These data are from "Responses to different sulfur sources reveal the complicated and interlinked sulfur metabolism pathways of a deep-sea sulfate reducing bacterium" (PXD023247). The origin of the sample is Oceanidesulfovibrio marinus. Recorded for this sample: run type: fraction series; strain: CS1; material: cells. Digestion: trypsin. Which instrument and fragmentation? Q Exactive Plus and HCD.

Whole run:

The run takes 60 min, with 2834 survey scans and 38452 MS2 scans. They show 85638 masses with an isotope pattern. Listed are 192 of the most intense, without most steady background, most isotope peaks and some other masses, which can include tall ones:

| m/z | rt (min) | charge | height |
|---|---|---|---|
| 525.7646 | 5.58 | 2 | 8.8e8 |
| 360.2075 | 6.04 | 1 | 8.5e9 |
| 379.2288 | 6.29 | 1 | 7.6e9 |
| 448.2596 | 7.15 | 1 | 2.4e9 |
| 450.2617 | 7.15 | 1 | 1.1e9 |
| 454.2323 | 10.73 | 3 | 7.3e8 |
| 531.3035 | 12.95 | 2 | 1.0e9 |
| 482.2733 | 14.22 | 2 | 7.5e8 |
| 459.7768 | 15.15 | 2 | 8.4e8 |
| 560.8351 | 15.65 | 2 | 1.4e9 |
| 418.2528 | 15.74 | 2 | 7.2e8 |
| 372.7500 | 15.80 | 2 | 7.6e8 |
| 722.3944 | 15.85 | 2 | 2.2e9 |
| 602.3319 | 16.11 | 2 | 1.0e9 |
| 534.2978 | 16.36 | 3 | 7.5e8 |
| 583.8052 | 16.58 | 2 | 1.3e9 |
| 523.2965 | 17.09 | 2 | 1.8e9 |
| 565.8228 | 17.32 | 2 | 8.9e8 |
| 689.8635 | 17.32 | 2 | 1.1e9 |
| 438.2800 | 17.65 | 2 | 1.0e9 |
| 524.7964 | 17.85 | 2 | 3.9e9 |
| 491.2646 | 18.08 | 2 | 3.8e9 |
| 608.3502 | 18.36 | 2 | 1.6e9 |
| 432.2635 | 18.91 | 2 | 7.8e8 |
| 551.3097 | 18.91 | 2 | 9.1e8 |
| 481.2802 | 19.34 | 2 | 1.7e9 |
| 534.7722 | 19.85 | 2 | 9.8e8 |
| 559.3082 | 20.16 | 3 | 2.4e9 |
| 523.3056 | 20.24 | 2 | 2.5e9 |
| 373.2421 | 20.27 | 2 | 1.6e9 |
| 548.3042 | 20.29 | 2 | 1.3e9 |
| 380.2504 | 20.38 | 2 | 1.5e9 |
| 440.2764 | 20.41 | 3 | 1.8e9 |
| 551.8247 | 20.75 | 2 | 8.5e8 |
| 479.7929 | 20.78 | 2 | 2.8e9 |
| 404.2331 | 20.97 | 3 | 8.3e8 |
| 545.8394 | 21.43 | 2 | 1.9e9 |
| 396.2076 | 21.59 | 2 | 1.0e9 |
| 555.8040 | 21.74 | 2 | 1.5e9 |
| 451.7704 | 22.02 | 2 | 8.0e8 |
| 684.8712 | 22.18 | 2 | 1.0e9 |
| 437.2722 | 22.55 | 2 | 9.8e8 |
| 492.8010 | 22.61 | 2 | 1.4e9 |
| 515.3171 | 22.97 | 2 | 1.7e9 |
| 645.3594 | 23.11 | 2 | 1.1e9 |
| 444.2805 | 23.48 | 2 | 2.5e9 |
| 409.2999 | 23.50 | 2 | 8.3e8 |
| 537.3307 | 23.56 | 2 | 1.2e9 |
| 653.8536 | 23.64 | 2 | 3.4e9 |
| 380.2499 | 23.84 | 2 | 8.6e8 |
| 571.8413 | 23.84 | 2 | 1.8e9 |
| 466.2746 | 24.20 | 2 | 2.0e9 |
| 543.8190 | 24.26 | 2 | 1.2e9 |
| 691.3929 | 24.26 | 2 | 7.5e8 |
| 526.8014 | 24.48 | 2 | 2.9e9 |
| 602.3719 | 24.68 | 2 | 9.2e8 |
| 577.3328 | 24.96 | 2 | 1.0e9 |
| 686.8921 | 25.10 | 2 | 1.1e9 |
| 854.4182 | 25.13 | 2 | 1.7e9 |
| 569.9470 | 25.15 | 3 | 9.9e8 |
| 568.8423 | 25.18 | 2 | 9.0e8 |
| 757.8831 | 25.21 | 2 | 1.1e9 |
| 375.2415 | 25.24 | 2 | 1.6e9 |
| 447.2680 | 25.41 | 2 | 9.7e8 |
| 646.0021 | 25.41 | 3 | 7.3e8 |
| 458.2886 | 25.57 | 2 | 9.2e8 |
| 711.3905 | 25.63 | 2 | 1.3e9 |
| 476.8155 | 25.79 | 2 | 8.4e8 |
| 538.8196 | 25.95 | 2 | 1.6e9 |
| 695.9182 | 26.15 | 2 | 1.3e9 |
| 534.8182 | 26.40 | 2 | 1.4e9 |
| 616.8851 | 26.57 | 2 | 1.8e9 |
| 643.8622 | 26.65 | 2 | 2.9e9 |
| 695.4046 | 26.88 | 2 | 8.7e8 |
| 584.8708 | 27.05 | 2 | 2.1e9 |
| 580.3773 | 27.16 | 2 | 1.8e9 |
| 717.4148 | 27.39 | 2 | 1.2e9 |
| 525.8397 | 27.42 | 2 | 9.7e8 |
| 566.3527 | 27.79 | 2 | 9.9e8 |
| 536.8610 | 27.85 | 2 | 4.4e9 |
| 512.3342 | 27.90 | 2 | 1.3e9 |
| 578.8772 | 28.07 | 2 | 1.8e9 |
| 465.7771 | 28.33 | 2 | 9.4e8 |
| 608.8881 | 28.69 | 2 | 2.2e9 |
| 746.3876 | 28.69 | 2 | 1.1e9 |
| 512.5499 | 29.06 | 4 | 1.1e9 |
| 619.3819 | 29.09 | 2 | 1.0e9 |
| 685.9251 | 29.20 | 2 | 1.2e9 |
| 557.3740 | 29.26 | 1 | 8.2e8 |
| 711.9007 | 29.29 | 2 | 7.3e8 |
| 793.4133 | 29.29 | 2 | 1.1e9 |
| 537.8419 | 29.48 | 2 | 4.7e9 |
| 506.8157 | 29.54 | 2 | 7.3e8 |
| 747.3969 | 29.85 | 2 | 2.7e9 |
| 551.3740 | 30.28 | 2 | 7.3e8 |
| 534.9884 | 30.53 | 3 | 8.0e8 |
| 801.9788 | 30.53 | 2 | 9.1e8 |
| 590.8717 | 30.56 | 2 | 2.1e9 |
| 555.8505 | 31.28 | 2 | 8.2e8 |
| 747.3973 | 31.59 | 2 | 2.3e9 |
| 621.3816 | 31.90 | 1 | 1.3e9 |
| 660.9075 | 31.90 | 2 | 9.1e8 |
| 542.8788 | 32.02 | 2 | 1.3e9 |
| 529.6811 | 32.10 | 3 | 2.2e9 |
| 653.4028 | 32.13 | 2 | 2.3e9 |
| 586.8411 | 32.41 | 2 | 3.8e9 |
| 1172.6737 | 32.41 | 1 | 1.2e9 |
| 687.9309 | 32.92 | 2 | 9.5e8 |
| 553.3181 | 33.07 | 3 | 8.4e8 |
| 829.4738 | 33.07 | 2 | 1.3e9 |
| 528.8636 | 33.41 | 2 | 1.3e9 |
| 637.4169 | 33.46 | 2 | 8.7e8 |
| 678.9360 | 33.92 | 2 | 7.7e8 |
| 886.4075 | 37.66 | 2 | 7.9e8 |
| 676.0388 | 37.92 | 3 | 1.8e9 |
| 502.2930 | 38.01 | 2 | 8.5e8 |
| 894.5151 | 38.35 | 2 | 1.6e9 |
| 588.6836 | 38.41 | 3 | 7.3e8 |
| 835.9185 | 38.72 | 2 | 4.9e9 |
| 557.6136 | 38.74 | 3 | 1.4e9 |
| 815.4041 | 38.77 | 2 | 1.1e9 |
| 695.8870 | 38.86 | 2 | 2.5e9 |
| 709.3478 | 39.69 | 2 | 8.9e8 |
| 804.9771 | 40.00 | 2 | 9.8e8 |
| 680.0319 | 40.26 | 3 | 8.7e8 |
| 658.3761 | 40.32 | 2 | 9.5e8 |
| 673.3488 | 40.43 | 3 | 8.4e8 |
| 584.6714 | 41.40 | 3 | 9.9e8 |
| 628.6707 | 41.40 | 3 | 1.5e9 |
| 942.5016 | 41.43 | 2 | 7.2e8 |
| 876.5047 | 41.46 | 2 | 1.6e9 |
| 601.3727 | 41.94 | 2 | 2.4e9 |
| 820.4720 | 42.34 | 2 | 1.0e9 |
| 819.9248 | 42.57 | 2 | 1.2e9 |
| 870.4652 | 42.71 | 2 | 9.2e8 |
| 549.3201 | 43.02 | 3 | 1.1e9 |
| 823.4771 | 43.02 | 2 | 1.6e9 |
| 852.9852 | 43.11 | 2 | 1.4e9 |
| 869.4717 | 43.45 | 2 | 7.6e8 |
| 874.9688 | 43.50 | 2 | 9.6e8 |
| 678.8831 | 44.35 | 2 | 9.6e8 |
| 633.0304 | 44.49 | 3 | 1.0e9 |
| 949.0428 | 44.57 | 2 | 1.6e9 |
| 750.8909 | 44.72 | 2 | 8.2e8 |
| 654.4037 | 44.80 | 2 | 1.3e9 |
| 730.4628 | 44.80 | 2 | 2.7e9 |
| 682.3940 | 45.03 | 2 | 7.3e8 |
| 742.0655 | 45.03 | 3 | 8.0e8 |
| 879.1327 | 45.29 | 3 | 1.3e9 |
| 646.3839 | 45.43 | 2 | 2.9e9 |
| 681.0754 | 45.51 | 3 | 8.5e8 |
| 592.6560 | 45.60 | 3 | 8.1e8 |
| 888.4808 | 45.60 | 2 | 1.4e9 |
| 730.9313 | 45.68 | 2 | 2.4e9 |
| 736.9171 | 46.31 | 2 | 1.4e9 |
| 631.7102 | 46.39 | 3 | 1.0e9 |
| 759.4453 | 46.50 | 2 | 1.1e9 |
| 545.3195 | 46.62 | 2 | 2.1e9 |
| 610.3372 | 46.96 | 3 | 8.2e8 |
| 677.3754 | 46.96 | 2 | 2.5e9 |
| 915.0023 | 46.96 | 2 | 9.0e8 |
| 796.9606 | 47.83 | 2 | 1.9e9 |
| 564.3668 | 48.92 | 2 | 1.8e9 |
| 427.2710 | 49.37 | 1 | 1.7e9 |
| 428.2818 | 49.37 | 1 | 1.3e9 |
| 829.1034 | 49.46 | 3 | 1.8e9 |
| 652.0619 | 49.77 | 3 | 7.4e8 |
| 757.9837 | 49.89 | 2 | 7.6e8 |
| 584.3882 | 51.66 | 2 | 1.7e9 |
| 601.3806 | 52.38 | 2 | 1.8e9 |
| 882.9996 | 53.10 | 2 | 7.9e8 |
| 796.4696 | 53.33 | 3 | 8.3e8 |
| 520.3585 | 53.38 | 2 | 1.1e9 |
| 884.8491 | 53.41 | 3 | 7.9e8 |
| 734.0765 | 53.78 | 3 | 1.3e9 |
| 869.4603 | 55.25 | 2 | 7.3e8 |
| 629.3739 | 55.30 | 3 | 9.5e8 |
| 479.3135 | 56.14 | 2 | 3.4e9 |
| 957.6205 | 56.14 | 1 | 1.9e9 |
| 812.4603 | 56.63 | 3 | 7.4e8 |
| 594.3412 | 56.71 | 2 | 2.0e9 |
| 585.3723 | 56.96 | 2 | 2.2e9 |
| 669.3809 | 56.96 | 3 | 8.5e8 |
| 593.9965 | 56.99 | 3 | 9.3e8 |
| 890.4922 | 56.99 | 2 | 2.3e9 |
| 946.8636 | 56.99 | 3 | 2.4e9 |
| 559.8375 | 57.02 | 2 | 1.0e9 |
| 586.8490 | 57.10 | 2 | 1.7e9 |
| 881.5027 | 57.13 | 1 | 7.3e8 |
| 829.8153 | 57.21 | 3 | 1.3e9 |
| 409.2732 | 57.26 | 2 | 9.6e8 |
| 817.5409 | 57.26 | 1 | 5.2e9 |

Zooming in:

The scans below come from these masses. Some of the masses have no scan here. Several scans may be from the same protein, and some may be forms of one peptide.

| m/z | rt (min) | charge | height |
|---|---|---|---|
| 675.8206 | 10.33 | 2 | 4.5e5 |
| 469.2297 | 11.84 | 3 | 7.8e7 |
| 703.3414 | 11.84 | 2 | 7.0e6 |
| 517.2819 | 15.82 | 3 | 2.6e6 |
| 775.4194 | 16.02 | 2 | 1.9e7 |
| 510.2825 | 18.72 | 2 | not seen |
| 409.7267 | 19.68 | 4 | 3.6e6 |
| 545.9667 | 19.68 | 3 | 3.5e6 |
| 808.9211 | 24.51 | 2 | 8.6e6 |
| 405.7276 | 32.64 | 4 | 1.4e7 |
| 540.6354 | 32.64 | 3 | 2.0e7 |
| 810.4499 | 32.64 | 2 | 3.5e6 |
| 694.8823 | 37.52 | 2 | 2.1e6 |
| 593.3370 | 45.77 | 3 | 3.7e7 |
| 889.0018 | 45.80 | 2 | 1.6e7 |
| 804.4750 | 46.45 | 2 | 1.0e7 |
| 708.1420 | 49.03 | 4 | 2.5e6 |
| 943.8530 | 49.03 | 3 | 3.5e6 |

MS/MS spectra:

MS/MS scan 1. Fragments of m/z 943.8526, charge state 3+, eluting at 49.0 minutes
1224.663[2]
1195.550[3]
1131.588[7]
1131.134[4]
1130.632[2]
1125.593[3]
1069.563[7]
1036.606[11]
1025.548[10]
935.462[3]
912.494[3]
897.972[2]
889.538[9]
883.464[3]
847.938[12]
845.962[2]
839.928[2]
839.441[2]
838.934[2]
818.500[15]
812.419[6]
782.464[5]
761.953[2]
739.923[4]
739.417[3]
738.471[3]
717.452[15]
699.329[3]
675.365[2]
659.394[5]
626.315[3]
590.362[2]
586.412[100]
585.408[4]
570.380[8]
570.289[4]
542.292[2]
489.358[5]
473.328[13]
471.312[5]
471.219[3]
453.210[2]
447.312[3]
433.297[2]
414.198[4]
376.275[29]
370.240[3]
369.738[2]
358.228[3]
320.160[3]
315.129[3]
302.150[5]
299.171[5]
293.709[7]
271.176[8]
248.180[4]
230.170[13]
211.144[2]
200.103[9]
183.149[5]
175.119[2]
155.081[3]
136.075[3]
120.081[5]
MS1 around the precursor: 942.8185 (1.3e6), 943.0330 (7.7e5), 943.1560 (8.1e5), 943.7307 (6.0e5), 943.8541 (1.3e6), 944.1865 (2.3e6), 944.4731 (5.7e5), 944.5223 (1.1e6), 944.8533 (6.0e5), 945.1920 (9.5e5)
First choice: AGAVDGVEITRPIETNAVFATMPLK[TMT6plex]
Probability: 0.99
Protein: Threonine aldolase (DQK91_20705, A0A6P1ZE43)
Ion assignments:
mz,ion
376.275,y1
489.358,y2
586.412,y3
293.709,y3 2+
717.452,y4
818.500,y5
889.538,y6
1036.606,y7
1130.632,y18 2+
200.103,b3
299.171,b4
414.198,b5
471.219,b6
570.289,b7
699.329,b8
812.419,b9
1069.563,b11
847.938,b17 2+
453.210,b6-H2O
838.934,b17-H2O 2+
271.176,a4
542.292,a7
183.149,int. PI-CO
211.144,int. PI
302.150,int. FAT-H2O
320.160,int. FAT
626.315,int. PIETNA
120.081,immonium F
230.170,intact tag
839.441,b17-H2O 2+ isotope
1131.134,y18 2+ isotope

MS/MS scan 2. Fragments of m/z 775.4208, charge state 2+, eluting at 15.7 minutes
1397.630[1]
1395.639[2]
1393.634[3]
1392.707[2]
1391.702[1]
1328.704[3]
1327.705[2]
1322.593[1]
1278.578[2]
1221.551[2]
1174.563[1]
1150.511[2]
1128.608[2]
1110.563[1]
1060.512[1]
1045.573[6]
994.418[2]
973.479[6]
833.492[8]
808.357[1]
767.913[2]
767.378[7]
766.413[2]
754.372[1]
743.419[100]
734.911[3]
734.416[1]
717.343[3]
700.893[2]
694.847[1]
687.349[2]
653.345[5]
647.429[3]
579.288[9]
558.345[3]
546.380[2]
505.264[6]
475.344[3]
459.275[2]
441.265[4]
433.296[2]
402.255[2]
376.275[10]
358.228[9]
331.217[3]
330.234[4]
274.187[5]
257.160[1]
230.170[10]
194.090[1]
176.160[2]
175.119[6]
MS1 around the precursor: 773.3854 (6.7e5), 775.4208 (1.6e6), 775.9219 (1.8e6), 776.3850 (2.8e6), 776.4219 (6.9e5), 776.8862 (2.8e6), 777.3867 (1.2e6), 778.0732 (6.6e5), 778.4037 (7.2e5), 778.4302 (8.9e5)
First choice: [TMT6plex]-QM[Oxidation]PDGETAVK[TMT6plex]
Probability: 0.99
Protein: NADH-quinone oxidoreductase subunit D (DQK91_08940, A0A6P1ZI24)
Ion assignments:
mz,ion
376.275,y1
475.344,y2
546.380,y3
647.429,y4
833.492,y6
1045.573,y8
358.228,b1
505.264,b2
717.343,b4
1174.563,b9
1128.608,y9-CH4SO
441.265,b2-CH4SO
653.345,b4-CH4SO
1110.563,b9-CH4SO
330.234,a1
743.419,parent-CH4SO 2+
766.413,parent-H2O 2+
230.170,intact tag

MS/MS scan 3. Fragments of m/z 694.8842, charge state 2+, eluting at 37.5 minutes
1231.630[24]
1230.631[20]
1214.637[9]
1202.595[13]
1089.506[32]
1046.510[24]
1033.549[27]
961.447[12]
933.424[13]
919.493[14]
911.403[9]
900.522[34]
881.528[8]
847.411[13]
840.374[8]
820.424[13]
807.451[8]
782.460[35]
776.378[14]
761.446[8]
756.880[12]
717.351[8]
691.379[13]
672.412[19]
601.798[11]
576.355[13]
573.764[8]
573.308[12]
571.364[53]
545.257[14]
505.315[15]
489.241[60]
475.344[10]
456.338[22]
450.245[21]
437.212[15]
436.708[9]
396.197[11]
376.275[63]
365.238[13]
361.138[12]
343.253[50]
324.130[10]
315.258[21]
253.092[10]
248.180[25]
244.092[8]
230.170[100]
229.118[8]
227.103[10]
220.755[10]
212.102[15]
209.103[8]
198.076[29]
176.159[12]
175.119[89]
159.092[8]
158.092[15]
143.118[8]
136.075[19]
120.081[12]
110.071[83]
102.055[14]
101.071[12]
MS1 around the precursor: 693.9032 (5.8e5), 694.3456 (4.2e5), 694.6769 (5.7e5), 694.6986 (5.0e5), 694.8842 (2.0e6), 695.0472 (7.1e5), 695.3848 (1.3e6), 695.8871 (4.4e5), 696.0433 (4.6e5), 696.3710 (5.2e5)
First choice: [TMT6plex]-ILSELDNAER
Probability: 0.98
Protein: NADH-quinone oxidoreductase subunit D (DQK91_08940, A0A6P1ZI24)
Ion assignments:
mz,ion
175.119,y1
489.241,y4
717.351,y6
933.424,y8
1046.510,y9
343.253,b1
456.338,b2
672.412,b4
900.522,b6
1214.637,b9
158.092,y1-NH3
315.258,a1
102.055,immonium E
230.170,intact tag

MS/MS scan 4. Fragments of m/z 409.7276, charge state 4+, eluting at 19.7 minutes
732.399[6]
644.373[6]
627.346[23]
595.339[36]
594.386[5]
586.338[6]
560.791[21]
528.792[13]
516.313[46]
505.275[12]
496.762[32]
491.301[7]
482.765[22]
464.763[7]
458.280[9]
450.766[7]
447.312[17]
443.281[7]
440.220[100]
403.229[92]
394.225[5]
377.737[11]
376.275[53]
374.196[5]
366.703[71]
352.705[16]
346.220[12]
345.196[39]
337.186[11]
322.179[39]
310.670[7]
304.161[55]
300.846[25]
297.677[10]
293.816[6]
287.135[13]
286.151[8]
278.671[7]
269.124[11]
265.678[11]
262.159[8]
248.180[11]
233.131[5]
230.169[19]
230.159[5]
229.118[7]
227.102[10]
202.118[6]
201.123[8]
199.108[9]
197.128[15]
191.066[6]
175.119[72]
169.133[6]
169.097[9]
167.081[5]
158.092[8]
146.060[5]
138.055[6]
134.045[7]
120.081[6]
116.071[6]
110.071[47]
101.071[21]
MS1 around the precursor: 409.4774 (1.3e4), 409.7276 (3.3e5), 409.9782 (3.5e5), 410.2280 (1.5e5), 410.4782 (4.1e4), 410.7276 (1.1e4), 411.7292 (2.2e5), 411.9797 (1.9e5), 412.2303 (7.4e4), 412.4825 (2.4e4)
First choice: [TMT6plex]-DIHHM[Oxidation]IQIVER
Probability: 0.99
Protein: NADH-quinone oxidoreductase subunit D (DQK91_08940, A0A6P1ZI24)
Ion assignments:
mz,ion
175.119,y1
304.161,y2
403.229,y3
202.118,y3 2+
516.313,y4
644.373,y5
345.196,b1
458.280,b2
595.339,b3
732.399,b4
366.703,b4 2+
440.220,b5 2+
293.816,b5 3+
496.762,b6 2+
560.791,b7 2+
374.196,b7 3+
158.092,y1-NH3
286.151,y2-H2O
287.135,y2-NH3
627.346,y5-NH3
201.123,int. VE-CO
229.118,int. VE
101.071,immonium Q
110.071,immonium H
230.169,intact tag

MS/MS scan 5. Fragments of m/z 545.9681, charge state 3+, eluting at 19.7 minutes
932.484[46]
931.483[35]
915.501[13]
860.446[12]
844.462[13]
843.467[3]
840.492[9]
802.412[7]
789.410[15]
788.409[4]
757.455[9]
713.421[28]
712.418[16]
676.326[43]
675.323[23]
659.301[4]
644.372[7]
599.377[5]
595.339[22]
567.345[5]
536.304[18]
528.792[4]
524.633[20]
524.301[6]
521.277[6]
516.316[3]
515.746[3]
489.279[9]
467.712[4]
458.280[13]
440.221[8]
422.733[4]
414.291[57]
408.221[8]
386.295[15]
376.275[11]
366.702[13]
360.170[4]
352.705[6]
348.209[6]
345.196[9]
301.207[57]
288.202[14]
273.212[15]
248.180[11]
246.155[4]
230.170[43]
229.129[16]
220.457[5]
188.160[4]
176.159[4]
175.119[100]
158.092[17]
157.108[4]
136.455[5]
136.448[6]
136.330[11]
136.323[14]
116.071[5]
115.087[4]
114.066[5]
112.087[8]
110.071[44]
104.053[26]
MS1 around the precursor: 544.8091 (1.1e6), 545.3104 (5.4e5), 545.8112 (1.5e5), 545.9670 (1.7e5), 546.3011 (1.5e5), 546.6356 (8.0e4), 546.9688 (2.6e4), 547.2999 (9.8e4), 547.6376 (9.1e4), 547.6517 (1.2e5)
Same neutral mass as scan 4, at another charge and at about the same time. Shared peaks include scan 4's b1, b2, b3, b4 2+, b5 2+, y1, y4 and y5.
First choice: [TMT6plex]-DIHHM[Oxidation]IQIVER
Probability: 0.99
Protein: NADH-quinone oxidoreductase subunit D (DQK91_08940, A0A6P1ZI24)
Ion assignments:
mz,ion
175.119,y1
516.316,y4
644.372,y5
757.455,y6
521.277,y8 2+
345.196,b1
458.280,b2
595.339,b3
366.702,b4 2+
440.221,b5 2+
157.108,y1-H2O
158.092,y1-NH3
840.492,y7-CH4SO
489.279,y8-CH4SO 2+
567.345,a3
524.633,parent-CH4SO 3+
104.053,immonium M
110.071,immonium H
112.087,immonium R-NH3
230.170,intact tag

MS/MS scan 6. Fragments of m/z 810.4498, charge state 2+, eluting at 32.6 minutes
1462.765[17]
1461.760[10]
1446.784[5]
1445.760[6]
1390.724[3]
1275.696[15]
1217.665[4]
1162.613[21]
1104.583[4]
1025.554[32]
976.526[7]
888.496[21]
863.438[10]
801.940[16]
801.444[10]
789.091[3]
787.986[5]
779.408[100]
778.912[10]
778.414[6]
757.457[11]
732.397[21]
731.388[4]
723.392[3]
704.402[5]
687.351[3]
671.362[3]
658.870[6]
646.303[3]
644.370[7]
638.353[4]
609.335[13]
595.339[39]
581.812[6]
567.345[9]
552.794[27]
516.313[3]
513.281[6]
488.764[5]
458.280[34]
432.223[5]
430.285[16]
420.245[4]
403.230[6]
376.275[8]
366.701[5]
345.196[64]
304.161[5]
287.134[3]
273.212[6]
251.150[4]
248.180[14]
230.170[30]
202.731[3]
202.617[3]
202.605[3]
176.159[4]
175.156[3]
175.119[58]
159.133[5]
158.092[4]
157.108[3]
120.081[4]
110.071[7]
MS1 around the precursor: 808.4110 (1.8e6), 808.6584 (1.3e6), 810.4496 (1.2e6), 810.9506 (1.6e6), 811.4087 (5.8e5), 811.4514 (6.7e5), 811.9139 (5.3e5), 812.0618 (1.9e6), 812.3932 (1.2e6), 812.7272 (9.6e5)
Against scan 4, the neutral mass is about 16.00 Da lighter. The peaks in common include that scan's b2, b3, b4, y1, y2, y3, y4 and y5. Moved by the same mass, divided by the ion's charge: that scan's b5 2+ to 432.223, b6 2+ to 488.764, b7 2+ to 552.794.
First choice: [TMT6plex]-DIHHMIQIVER
Probability: 0.99
Protein: NADH-quinone oxidoreductase subunit D (DQK91_08940, A0A6P1ZI24)
Ion assignments:
mz,ion
175.119,y1
304.161,y2
403.230,y3
516.313,y4
644.370,y5
757.457,y6
888.496,y7
1025.554,y8
513.281,y8 2+
1162.613,y9
581.812,y9 2+
1275.696,y10
638.353,y10 2+
345.196,b1
458.280,b2
595.339,b3
732.397,b4
863.438,b5
432.223,b5 2+
976.526,b6
488.764,b6 2+
1104.583,b7
552.794,b7 2+
1217.665,b8
609.335,b8 2+
658.870,b9 2+
723.392,b10 2+
157.108,y1-H2O
158.092,y1-NH3
287.134,y2-NH3
430.285,a2
567.345,a3
704.402,a4
801.444,parent-H2O 2+
801.940,parent-NH3 2+
251.150,int. IH
110.071,immonium H
230.170,intact tag

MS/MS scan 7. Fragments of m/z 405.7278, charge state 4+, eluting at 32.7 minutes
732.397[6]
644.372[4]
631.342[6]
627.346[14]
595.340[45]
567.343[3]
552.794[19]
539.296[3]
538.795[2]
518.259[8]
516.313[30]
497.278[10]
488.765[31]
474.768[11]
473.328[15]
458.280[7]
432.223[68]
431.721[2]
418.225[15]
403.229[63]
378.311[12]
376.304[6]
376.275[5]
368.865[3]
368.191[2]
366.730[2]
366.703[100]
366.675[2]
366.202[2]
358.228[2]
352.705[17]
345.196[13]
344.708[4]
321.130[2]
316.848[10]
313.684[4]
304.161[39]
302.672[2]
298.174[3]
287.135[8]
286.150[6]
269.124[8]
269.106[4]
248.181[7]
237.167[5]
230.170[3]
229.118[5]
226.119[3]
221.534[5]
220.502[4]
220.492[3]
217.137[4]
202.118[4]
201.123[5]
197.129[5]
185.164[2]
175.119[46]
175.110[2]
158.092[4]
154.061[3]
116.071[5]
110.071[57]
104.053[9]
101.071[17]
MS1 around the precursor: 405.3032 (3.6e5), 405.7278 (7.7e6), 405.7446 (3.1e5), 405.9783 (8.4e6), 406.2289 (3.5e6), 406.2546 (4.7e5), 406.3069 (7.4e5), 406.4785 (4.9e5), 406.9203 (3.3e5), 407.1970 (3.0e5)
The same neutral mass as scan 6, at another charge and at about the same time. The peaks in common include scan 6's b5 2+, b6 2+, b7 2+, y1, y2, y3, y4 and y5.
First choice: [TMT6plex]-DIHHMIQIVER
Probability: 0.99
Protein: NADH-quinone oxidoreductase subunit D (DQK91_08940, A0A6P1ZI24)
Ion assignments:
mz,ion
175.119,y1
304.161,y2
403.229,y3
202.118,y3 2+
516.313,y4
644.372,y5
345.196,b1
458.280,b2
595.340,b3
298.174,b3 2+
732.397,b4
366.703,b4 2+
432.223,b5 2+
488.765,b6 2+
552.794,b7 2+
368.865,b7 3+
158.092,y1-NH3
286.150,y2-H2O
287.135,y2-NH3
627.346,y5-NH3
313.684,y5-H2O 2+
567.343,a3
201.123,int. VE-CO
229.118,int. VE
269.106,int. HM
101.071,immonium Q
104.053,immonium M
110.071,immonium H
230.170,intact tag

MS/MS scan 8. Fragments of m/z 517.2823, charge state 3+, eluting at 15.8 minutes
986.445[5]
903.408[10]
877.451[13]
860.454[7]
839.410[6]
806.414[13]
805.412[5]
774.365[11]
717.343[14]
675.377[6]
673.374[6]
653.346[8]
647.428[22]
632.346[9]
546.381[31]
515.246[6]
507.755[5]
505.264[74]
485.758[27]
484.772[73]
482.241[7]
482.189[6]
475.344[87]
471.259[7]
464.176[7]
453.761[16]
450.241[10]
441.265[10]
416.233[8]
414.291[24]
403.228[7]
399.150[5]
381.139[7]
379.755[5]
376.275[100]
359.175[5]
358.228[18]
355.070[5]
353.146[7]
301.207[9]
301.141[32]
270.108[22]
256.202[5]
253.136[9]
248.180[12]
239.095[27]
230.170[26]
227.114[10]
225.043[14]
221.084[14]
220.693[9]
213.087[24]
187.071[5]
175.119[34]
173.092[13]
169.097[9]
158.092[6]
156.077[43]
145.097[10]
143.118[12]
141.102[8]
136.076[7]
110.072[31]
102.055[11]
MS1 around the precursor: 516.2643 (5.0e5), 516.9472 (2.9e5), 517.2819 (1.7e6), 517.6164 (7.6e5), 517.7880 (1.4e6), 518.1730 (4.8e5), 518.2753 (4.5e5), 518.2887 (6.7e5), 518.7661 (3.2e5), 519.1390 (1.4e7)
Same neutral mass as scan 2, at another charge and at about the same time. The peaks in common include scan 2's b1, b2, b4, y1, y2, y3 and y4.
First choice: [TMT6plex]-QM[Oxidation]PDGETAVK[TMT6plex]
Probability: 0.99
Protein: NADH-quinone oxidoreductase subunit D (DQK91_08940, A0A6P1ZI24)
Ion assignments:
mz,ion
376.275,y1
475.344,y2
546.381,y3
647.428,y4
358.228,b1
505.264,b2
717.343,b4
774.365,b5
903.408,b6
441.265,b2-CH4SO
653.346,b4-CH4SO
839.410,b6-CH4SO
986.445,b7-H2O
270.108,int. PDG
399.150,int. PDGE
102.055,immonium E
230.170,intact tag

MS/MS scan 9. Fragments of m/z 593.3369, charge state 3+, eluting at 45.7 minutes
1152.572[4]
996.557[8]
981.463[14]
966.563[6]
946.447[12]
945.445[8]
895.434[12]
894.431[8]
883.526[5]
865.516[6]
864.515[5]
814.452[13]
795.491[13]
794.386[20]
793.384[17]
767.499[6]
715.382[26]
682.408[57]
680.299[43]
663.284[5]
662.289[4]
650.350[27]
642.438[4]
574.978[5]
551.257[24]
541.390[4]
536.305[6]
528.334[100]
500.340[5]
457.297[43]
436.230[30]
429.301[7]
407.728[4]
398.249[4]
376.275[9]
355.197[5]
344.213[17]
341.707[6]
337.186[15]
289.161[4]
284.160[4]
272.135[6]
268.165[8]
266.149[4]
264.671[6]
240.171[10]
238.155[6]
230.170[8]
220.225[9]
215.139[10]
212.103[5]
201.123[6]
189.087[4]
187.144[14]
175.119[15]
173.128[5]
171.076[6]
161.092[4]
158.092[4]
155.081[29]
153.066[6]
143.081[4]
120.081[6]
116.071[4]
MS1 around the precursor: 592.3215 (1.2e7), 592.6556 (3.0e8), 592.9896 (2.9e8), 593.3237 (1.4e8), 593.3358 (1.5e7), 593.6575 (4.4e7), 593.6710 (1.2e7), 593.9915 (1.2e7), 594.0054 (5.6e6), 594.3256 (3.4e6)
First choice: [TMT6plex]-DVGVDVLSLGGC[Carbamidomethyl]K[TMT6plex] isolated at M+1
Probability: 0.75
Protein: Threonine aldolase (DQK91_20705, A0A6P1ZE43), if the peptide is right
Ion assignments:
mz,ion
376.275,y1
536.305,y2
650.350,y4
715.382,b5
814.452,b6
996.557,b8-H2O
230.170,intact tag

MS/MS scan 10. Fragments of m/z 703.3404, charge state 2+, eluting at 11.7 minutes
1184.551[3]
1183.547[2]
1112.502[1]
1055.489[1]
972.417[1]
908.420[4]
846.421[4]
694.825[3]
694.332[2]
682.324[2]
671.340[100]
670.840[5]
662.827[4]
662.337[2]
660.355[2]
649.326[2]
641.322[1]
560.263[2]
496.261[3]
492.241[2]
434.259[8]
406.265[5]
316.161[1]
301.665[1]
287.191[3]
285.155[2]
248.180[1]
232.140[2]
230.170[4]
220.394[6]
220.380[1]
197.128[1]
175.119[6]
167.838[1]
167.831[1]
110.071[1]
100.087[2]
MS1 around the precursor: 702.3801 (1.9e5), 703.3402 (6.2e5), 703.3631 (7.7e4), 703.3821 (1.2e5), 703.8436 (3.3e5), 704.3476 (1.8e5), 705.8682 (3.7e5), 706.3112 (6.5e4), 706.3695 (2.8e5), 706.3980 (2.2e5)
First choice: [TMT6plex]-GFPEGEHTM[Oxidation]R
Probability: 0.99
Protein: NADH-quinone oxidoreductase subunit D (DQK91_08940, A0A6P1ZI24)
Ion assignments:
mz,ion
175.119,y1
560.263,y4
972.417,y8
287.191,b1
434.259,b2
660.355,b4
846.421,b6
492.241,b7 2+
496.261,y4-CH4SO
682.324,y6-CH4SO
908.420,y8-CH4SO
1055.489,y9-CH4SO
406.265,a2
671.340,parent-CH4SO 2+
694.332,parent-H2O 2+
694.825,parent-NH3 2+
110.071,immonium H
230.170,intact tag

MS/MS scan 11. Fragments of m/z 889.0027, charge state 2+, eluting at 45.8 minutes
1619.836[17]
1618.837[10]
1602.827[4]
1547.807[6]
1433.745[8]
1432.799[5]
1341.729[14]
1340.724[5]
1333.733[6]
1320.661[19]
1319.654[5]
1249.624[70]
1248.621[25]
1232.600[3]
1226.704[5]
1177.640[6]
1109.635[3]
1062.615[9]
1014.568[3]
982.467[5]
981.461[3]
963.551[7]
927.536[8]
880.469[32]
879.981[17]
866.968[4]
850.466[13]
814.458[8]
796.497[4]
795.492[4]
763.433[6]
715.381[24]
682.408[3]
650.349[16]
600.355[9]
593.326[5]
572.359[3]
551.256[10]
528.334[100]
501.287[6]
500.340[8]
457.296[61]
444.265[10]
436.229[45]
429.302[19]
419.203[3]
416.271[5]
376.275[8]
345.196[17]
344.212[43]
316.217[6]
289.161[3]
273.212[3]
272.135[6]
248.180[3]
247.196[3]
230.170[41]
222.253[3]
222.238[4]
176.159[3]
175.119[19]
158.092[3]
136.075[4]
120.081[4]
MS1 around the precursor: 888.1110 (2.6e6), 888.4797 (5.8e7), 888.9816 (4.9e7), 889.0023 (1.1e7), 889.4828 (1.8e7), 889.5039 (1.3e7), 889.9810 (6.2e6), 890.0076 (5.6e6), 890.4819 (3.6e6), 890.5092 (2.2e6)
First choice: [TMT6plex]-DVGVDVLSLGGC[Carbamidomethyl]K[TMT6plex]
Probability: 0.99
Protein: Threonine aldolase (DQK91_20705, A0A6P1ZE43)
Ion assignments:
mz,ion
376.275,y1
593.326,y3
650.349,y4
763.433,y5
850.466,y6
963.551,y7
1062.615,y8
1177.640,y9
1333.733,y11
1432.799,y12
345.196,b1
444.265,b2
501.287,b3
600.355,b4
715.381,b5
814.458,b6
927.536,b7
1014.568,b8
1109.635,b9-H2O
416.271,a2
572.359,a4
230.170,intact tag
Likely also present: [TMT6plex]-NLAPGLSTLEDFNR/2 at m/z 888.48, with y1 175.119, y2 289.161, y3 436.229, b2 457.296, b3 528.334, y4 551.256, b5 682.408, b6 795.492, y8 981.461, y11 1248.621, y12 1319.654, b11 1340.724

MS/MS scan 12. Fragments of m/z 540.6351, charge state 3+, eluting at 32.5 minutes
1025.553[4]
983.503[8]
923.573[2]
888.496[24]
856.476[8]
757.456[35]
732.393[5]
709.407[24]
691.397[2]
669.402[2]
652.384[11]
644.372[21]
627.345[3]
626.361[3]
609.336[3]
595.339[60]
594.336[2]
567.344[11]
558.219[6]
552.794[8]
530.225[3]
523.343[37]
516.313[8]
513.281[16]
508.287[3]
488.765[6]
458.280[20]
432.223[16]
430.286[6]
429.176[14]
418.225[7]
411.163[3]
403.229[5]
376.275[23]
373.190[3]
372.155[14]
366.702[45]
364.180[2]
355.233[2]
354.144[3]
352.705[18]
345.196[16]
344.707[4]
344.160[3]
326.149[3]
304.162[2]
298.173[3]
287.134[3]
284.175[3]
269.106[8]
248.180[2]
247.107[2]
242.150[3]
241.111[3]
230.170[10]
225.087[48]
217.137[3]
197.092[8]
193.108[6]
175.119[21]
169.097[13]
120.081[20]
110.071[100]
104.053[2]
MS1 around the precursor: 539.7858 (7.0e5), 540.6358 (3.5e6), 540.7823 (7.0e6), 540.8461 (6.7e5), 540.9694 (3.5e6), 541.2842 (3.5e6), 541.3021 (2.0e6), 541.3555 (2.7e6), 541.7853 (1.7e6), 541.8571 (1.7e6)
The same neutral mass as scan 7, at another charge and at about the same time. The peaks in common include that scan's b5 2+, b6 2+, b7 2+, y1, y2, y3, y4 and y5.
First choice: [TMT6plex]-DIHHMIQIVER
Probability: 0.99
Protein: NADH-quinone oxidoreductase subunit D (DQK91_08940, A0A6P1ZI24)
Ion assignments:
mz,ion
175.119,y1
304.162,y2
403.229,y3
516.313,y4
644.372,y5
757.456,y6
888.496,y7
1025.553,y8
513.281,y8 2+
345.196,b1
458.280,b2
595.339,b3
298.173,b3 2+
732.393,b4
366.702,b4 2+
432.223,b5 2+
488.765,b6 2+
552.794,b7 2+
609.336,b8 2+
287.134,y2-NH3
626.361,y5-H2O
627.345,y5-NH3
430.286,a2
567.344,a3
241.111,int. HM-CO
242.150,int. IQ
269.106,int. HM
355.233,int. IQI
373.190,int. MIQ
104.053,immonium M
110.071,immonium H
230.170,intact tag

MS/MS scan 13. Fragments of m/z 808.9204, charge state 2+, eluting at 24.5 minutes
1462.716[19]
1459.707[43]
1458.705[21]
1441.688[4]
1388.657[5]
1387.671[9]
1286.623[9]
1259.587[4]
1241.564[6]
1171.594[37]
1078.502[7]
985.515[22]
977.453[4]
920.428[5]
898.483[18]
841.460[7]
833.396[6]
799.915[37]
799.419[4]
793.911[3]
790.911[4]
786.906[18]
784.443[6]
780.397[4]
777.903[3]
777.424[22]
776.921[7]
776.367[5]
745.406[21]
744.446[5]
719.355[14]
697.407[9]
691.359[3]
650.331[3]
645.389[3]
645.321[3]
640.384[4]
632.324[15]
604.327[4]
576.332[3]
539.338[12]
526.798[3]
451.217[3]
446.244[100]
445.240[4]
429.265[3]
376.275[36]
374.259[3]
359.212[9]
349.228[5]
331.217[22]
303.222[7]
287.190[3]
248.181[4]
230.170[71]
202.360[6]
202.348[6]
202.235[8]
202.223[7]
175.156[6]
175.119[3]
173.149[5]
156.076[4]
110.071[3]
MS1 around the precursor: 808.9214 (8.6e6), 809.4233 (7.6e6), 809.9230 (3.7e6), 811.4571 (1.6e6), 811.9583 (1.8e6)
First choice: [TMT6plex]-TDWSGGSGTYK[TMT6plex]
Probability: 0.99
Protein: MerR family transcriptional regulator (DQK91_04750, A0A6P1ZJS8)
Ion assignments:
mz,ion
376.275,y1
539.338,y2
640.384,y3
697.407,y4
784.443,y5
841.460,y6
898.483,y7
985.515,y8
1171.594,y9
1286.623,y10
331.217,b1
446.244,b2
632.324,b3
719.355,b4
833.396,b6
920.428,b7
977.453,b8
1078.502,b9
1241.564,b10
303.222,a1
604.327,a3
691.359,a4
799.915,parent-H2O 2+
230.170,intact tag

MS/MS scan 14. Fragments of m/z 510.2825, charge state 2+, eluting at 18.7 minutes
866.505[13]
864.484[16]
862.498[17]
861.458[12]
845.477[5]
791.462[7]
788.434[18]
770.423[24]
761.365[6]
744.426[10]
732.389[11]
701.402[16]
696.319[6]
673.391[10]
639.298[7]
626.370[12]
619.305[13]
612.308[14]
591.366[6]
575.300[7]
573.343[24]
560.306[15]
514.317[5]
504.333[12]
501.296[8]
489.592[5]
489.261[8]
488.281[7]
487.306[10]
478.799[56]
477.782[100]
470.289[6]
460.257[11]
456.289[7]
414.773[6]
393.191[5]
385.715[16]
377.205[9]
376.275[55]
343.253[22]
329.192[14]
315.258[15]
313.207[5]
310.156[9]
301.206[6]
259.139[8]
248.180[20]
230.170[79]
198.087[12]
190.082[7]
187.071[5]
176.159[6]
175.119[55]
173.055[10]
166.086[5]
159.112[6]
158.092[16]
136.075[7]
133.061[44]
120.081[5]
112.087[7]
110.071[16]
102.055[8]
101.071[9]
First choice: [TMT6plex]-ETLQSVN
Probability: 0.95
Protein: NADH-quinone oxidoreductase subunit D (DQK91_08940, A0A6P1ZI24)
Ion assignments:
mz,ion
133.061,y1
560.306,y5
460.257,b2
573.343,b3
701.402,b4
788.434,b5
770.423,b5-H2O
101.071,immonium Q
102.055,immonium E
230.170,intact tag

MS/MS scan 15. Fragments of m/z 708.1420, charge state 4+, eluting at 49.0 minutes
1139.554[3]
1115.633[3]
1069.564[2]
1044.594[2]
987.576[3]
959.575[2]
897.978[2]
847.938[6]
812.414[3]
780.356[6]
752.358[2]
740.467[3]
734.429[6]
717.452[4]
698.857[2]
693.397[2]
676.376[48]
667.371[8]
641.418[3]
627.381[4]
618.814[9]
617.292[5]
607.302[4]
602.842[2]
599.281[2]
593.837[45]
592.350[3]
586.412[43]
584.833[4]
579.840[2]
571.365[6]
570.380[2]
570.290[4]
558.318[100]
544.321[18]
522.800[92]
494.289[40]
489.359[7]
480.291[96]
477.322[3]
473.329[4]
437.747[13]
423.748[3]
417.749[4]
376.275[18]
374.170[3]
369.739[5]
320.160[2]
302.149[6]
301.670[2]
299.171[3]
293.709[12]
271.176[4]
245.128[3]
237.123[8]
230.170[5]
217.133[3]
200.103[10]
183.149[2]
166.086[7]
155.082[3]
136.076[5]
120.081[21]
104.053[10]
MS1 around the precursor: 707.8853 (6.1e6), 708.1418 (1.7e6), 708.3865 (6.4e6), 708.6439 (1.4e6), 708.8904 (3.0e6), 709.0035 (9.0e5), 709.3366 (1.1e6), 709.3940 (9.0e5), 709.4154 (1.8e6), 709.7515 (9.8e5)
Same neutral mass as scan 1, in a different charge state and at about the same time. Recurring here: that scan's b9, b11, b17 2+, y1, y2, y3, y3 2+ and y4.
First choice: AGAVDGVEITRPIETNAVFATMPLK[TMT6plex]
Probability: 0.90
Protein: Threonine aldolase (DQK91_20705, A0A6P1ZE43)
Ion assignments:
mz,ion
376.275,y1
489.359,y2
586.412,y3
293.709,y3 2+
717.452,y4
200.103,b3
299.171,b4
570.290,b7
812.414,b9
1069.564,b11
847.938,b17 2+
271.176,a4
104.053,immonium M
120.081,immonium F
230.170,intact tag

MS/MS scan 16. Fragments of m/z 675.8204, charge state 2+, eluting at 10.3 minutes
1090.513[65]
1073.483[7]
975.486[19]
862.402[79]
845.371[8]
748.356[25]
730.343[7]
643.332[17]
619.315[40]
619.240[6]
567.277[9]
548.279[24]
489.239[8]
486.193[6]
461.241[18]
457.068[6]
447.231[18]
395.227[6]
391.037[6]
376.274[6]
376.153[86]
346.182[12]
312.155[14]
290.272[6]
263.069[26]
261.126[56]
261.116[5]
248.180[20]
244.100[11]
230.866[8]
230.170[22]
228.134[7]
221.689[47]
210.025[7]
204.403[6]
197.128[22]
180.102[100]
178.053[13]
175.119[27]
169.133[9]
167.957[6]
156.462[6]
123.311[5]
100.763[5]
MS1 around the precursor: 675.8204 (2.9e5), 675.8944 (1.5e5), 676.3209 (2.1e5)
First choice: IM[Oxidation]DINEATTGNR
Probability: 0.99
Protein: NADH-quinone oxidoreductase subunit D (DQK91_08940, A0A6P1ZI24)
Ion assignments:
mz,ion
175.119,y1
346.182,y3
447.231,y4
548.279,y5
619.315,y6
748.356,y7
862.402,y8
975.486,y9
1090.513,y10
261.126,b2
376.153,b3
489.239,b4
730.343,y7-H2O
845.371,y8-NH3
1073.483,y10-NH3
197.128,b2-CH4SO
312.155,b3-CH4SO
461.241,a4
228.134,int. IN
263.069,int. M[Oxidation]D

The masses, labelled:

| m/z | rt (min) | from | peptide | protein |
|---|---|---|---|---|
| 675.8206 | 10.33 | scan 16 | IM[Oxidation]DINEATTGNR | NADH-quinone oxidoreductase subunit D (A0A6P1ZI24) |
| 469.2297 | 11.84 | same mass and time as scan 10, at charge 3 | [TMT6plex]-GFPEGEHTM[Oxidation]R | NADH-quinone oxidoreductase subunit D (A0A6P1ZI24) |
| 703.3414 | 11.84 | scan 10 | [TMT6plex]-GFPEGEHTM[Oxidation]R | NADH-quinone oxidoreductase subunit D (A0A6P1ZI24) |
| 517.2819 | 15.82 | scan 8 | [TMT6plex]-QM[Oxidation]PDGETAVK[TMT6plex] | NADH-quinone oxidoreductase subunit D (A0A6P1ZI24) |
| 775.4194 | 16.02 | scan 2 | [TMT6plex]-QM[Oxidation]PDGETAVK[TMT6plex] | NADH-quinone oxidoreductase subunit D (A0A6P1ZI24) |
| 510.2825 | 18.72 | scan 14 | [TMT6plex]-ETLQSVN | NADH-quinone oxidoreductase subunit D (A0A6P1ZI24) |
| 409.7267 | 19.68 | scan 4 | [TMT6plex]-DIHHM[Oxidation]IQIVER | NADH-quinone oxidoreductase subunit D (A0A6P1ZI24) |
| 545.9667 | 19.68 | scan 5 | [TMT6plex]-DIHHM[Oxidation]IQIVER | NADH-quinone oxidoreductase subunit D (A0A6P1ZI24) |
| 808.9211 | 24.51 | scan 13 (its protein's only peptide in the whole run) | [TMT6plex]-TDWSGGSGTYK[TMT6plex] | MerR family transcriptional regulator (A0A6P1ZJS8) (rests on one peptide) |
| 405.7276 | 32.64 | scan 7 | [TMT6plex]-DIHHMIQIVER | NADH-quinone oxidoreductase subunit D (A0A6P1ZI24) |
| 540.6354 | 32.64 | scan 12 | [TMT6plex]-DIHHMIQIVER | NADH-quinone oxidoreductase subunit D (A0A6P1ZI24) |
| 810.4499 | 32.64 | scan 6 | [TMT6plex]-DIHHMIQIVER | NADH-quinone oxidoreductase subunit D (A0A6P1ZI24) |
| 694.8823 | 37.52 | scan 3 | [TMT6plex]-ILSELDNAER | NADH-quinone oxidoreductase subunit D (A0A6P1ZI24) |
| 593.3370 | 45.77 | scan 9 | [TMT6plex]-DVGVDVLSLGGC[Carbamidomethyl]K[TMT6plex] isolated at M+1 (uncertain) | Threonine aldolase (A0A6P1ZE43), if the peptide is right |
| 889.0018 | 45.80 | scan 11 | [TMT6plex]-DVGVDVLSLGGC[Carbamidomethyl]K[TMT6plex] | Threonine aldolase (A0A6P1ZE43) |
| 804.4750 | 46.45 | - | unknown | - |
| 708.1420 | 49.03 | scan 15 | AGAVDGVEITRPIETNAVFATMPLK[TMT6plex] | Threonine aldolase (A0A6P1ZE43) |
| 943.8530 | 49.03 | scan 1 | AGAVDGVEITRPIETNAVFATMPLK[TMT6plex] | Threonine aldolase (A0A6P1ZE43) |

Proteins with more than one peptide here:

- Scans 1, 11 and 15: 2 peptides of Threonine aldolase (DQK91_20705, A0A6P1ZE43). These scans cover residues 190-202 and 270-294 of its 341 residues. Scan 9 may belong here too.
- Scans 2, 3, 4, 5, 6, 7, 8, 10, 12, 14 and 16: 6 peptides of NADH-quinone oxidoreductase subunit D (DQK91_08940, A0A6P1ZI24). These scans cover residues 52-62, 134-145, 168-177, 259-265, 273-282 and 285-294 of its 358 residues.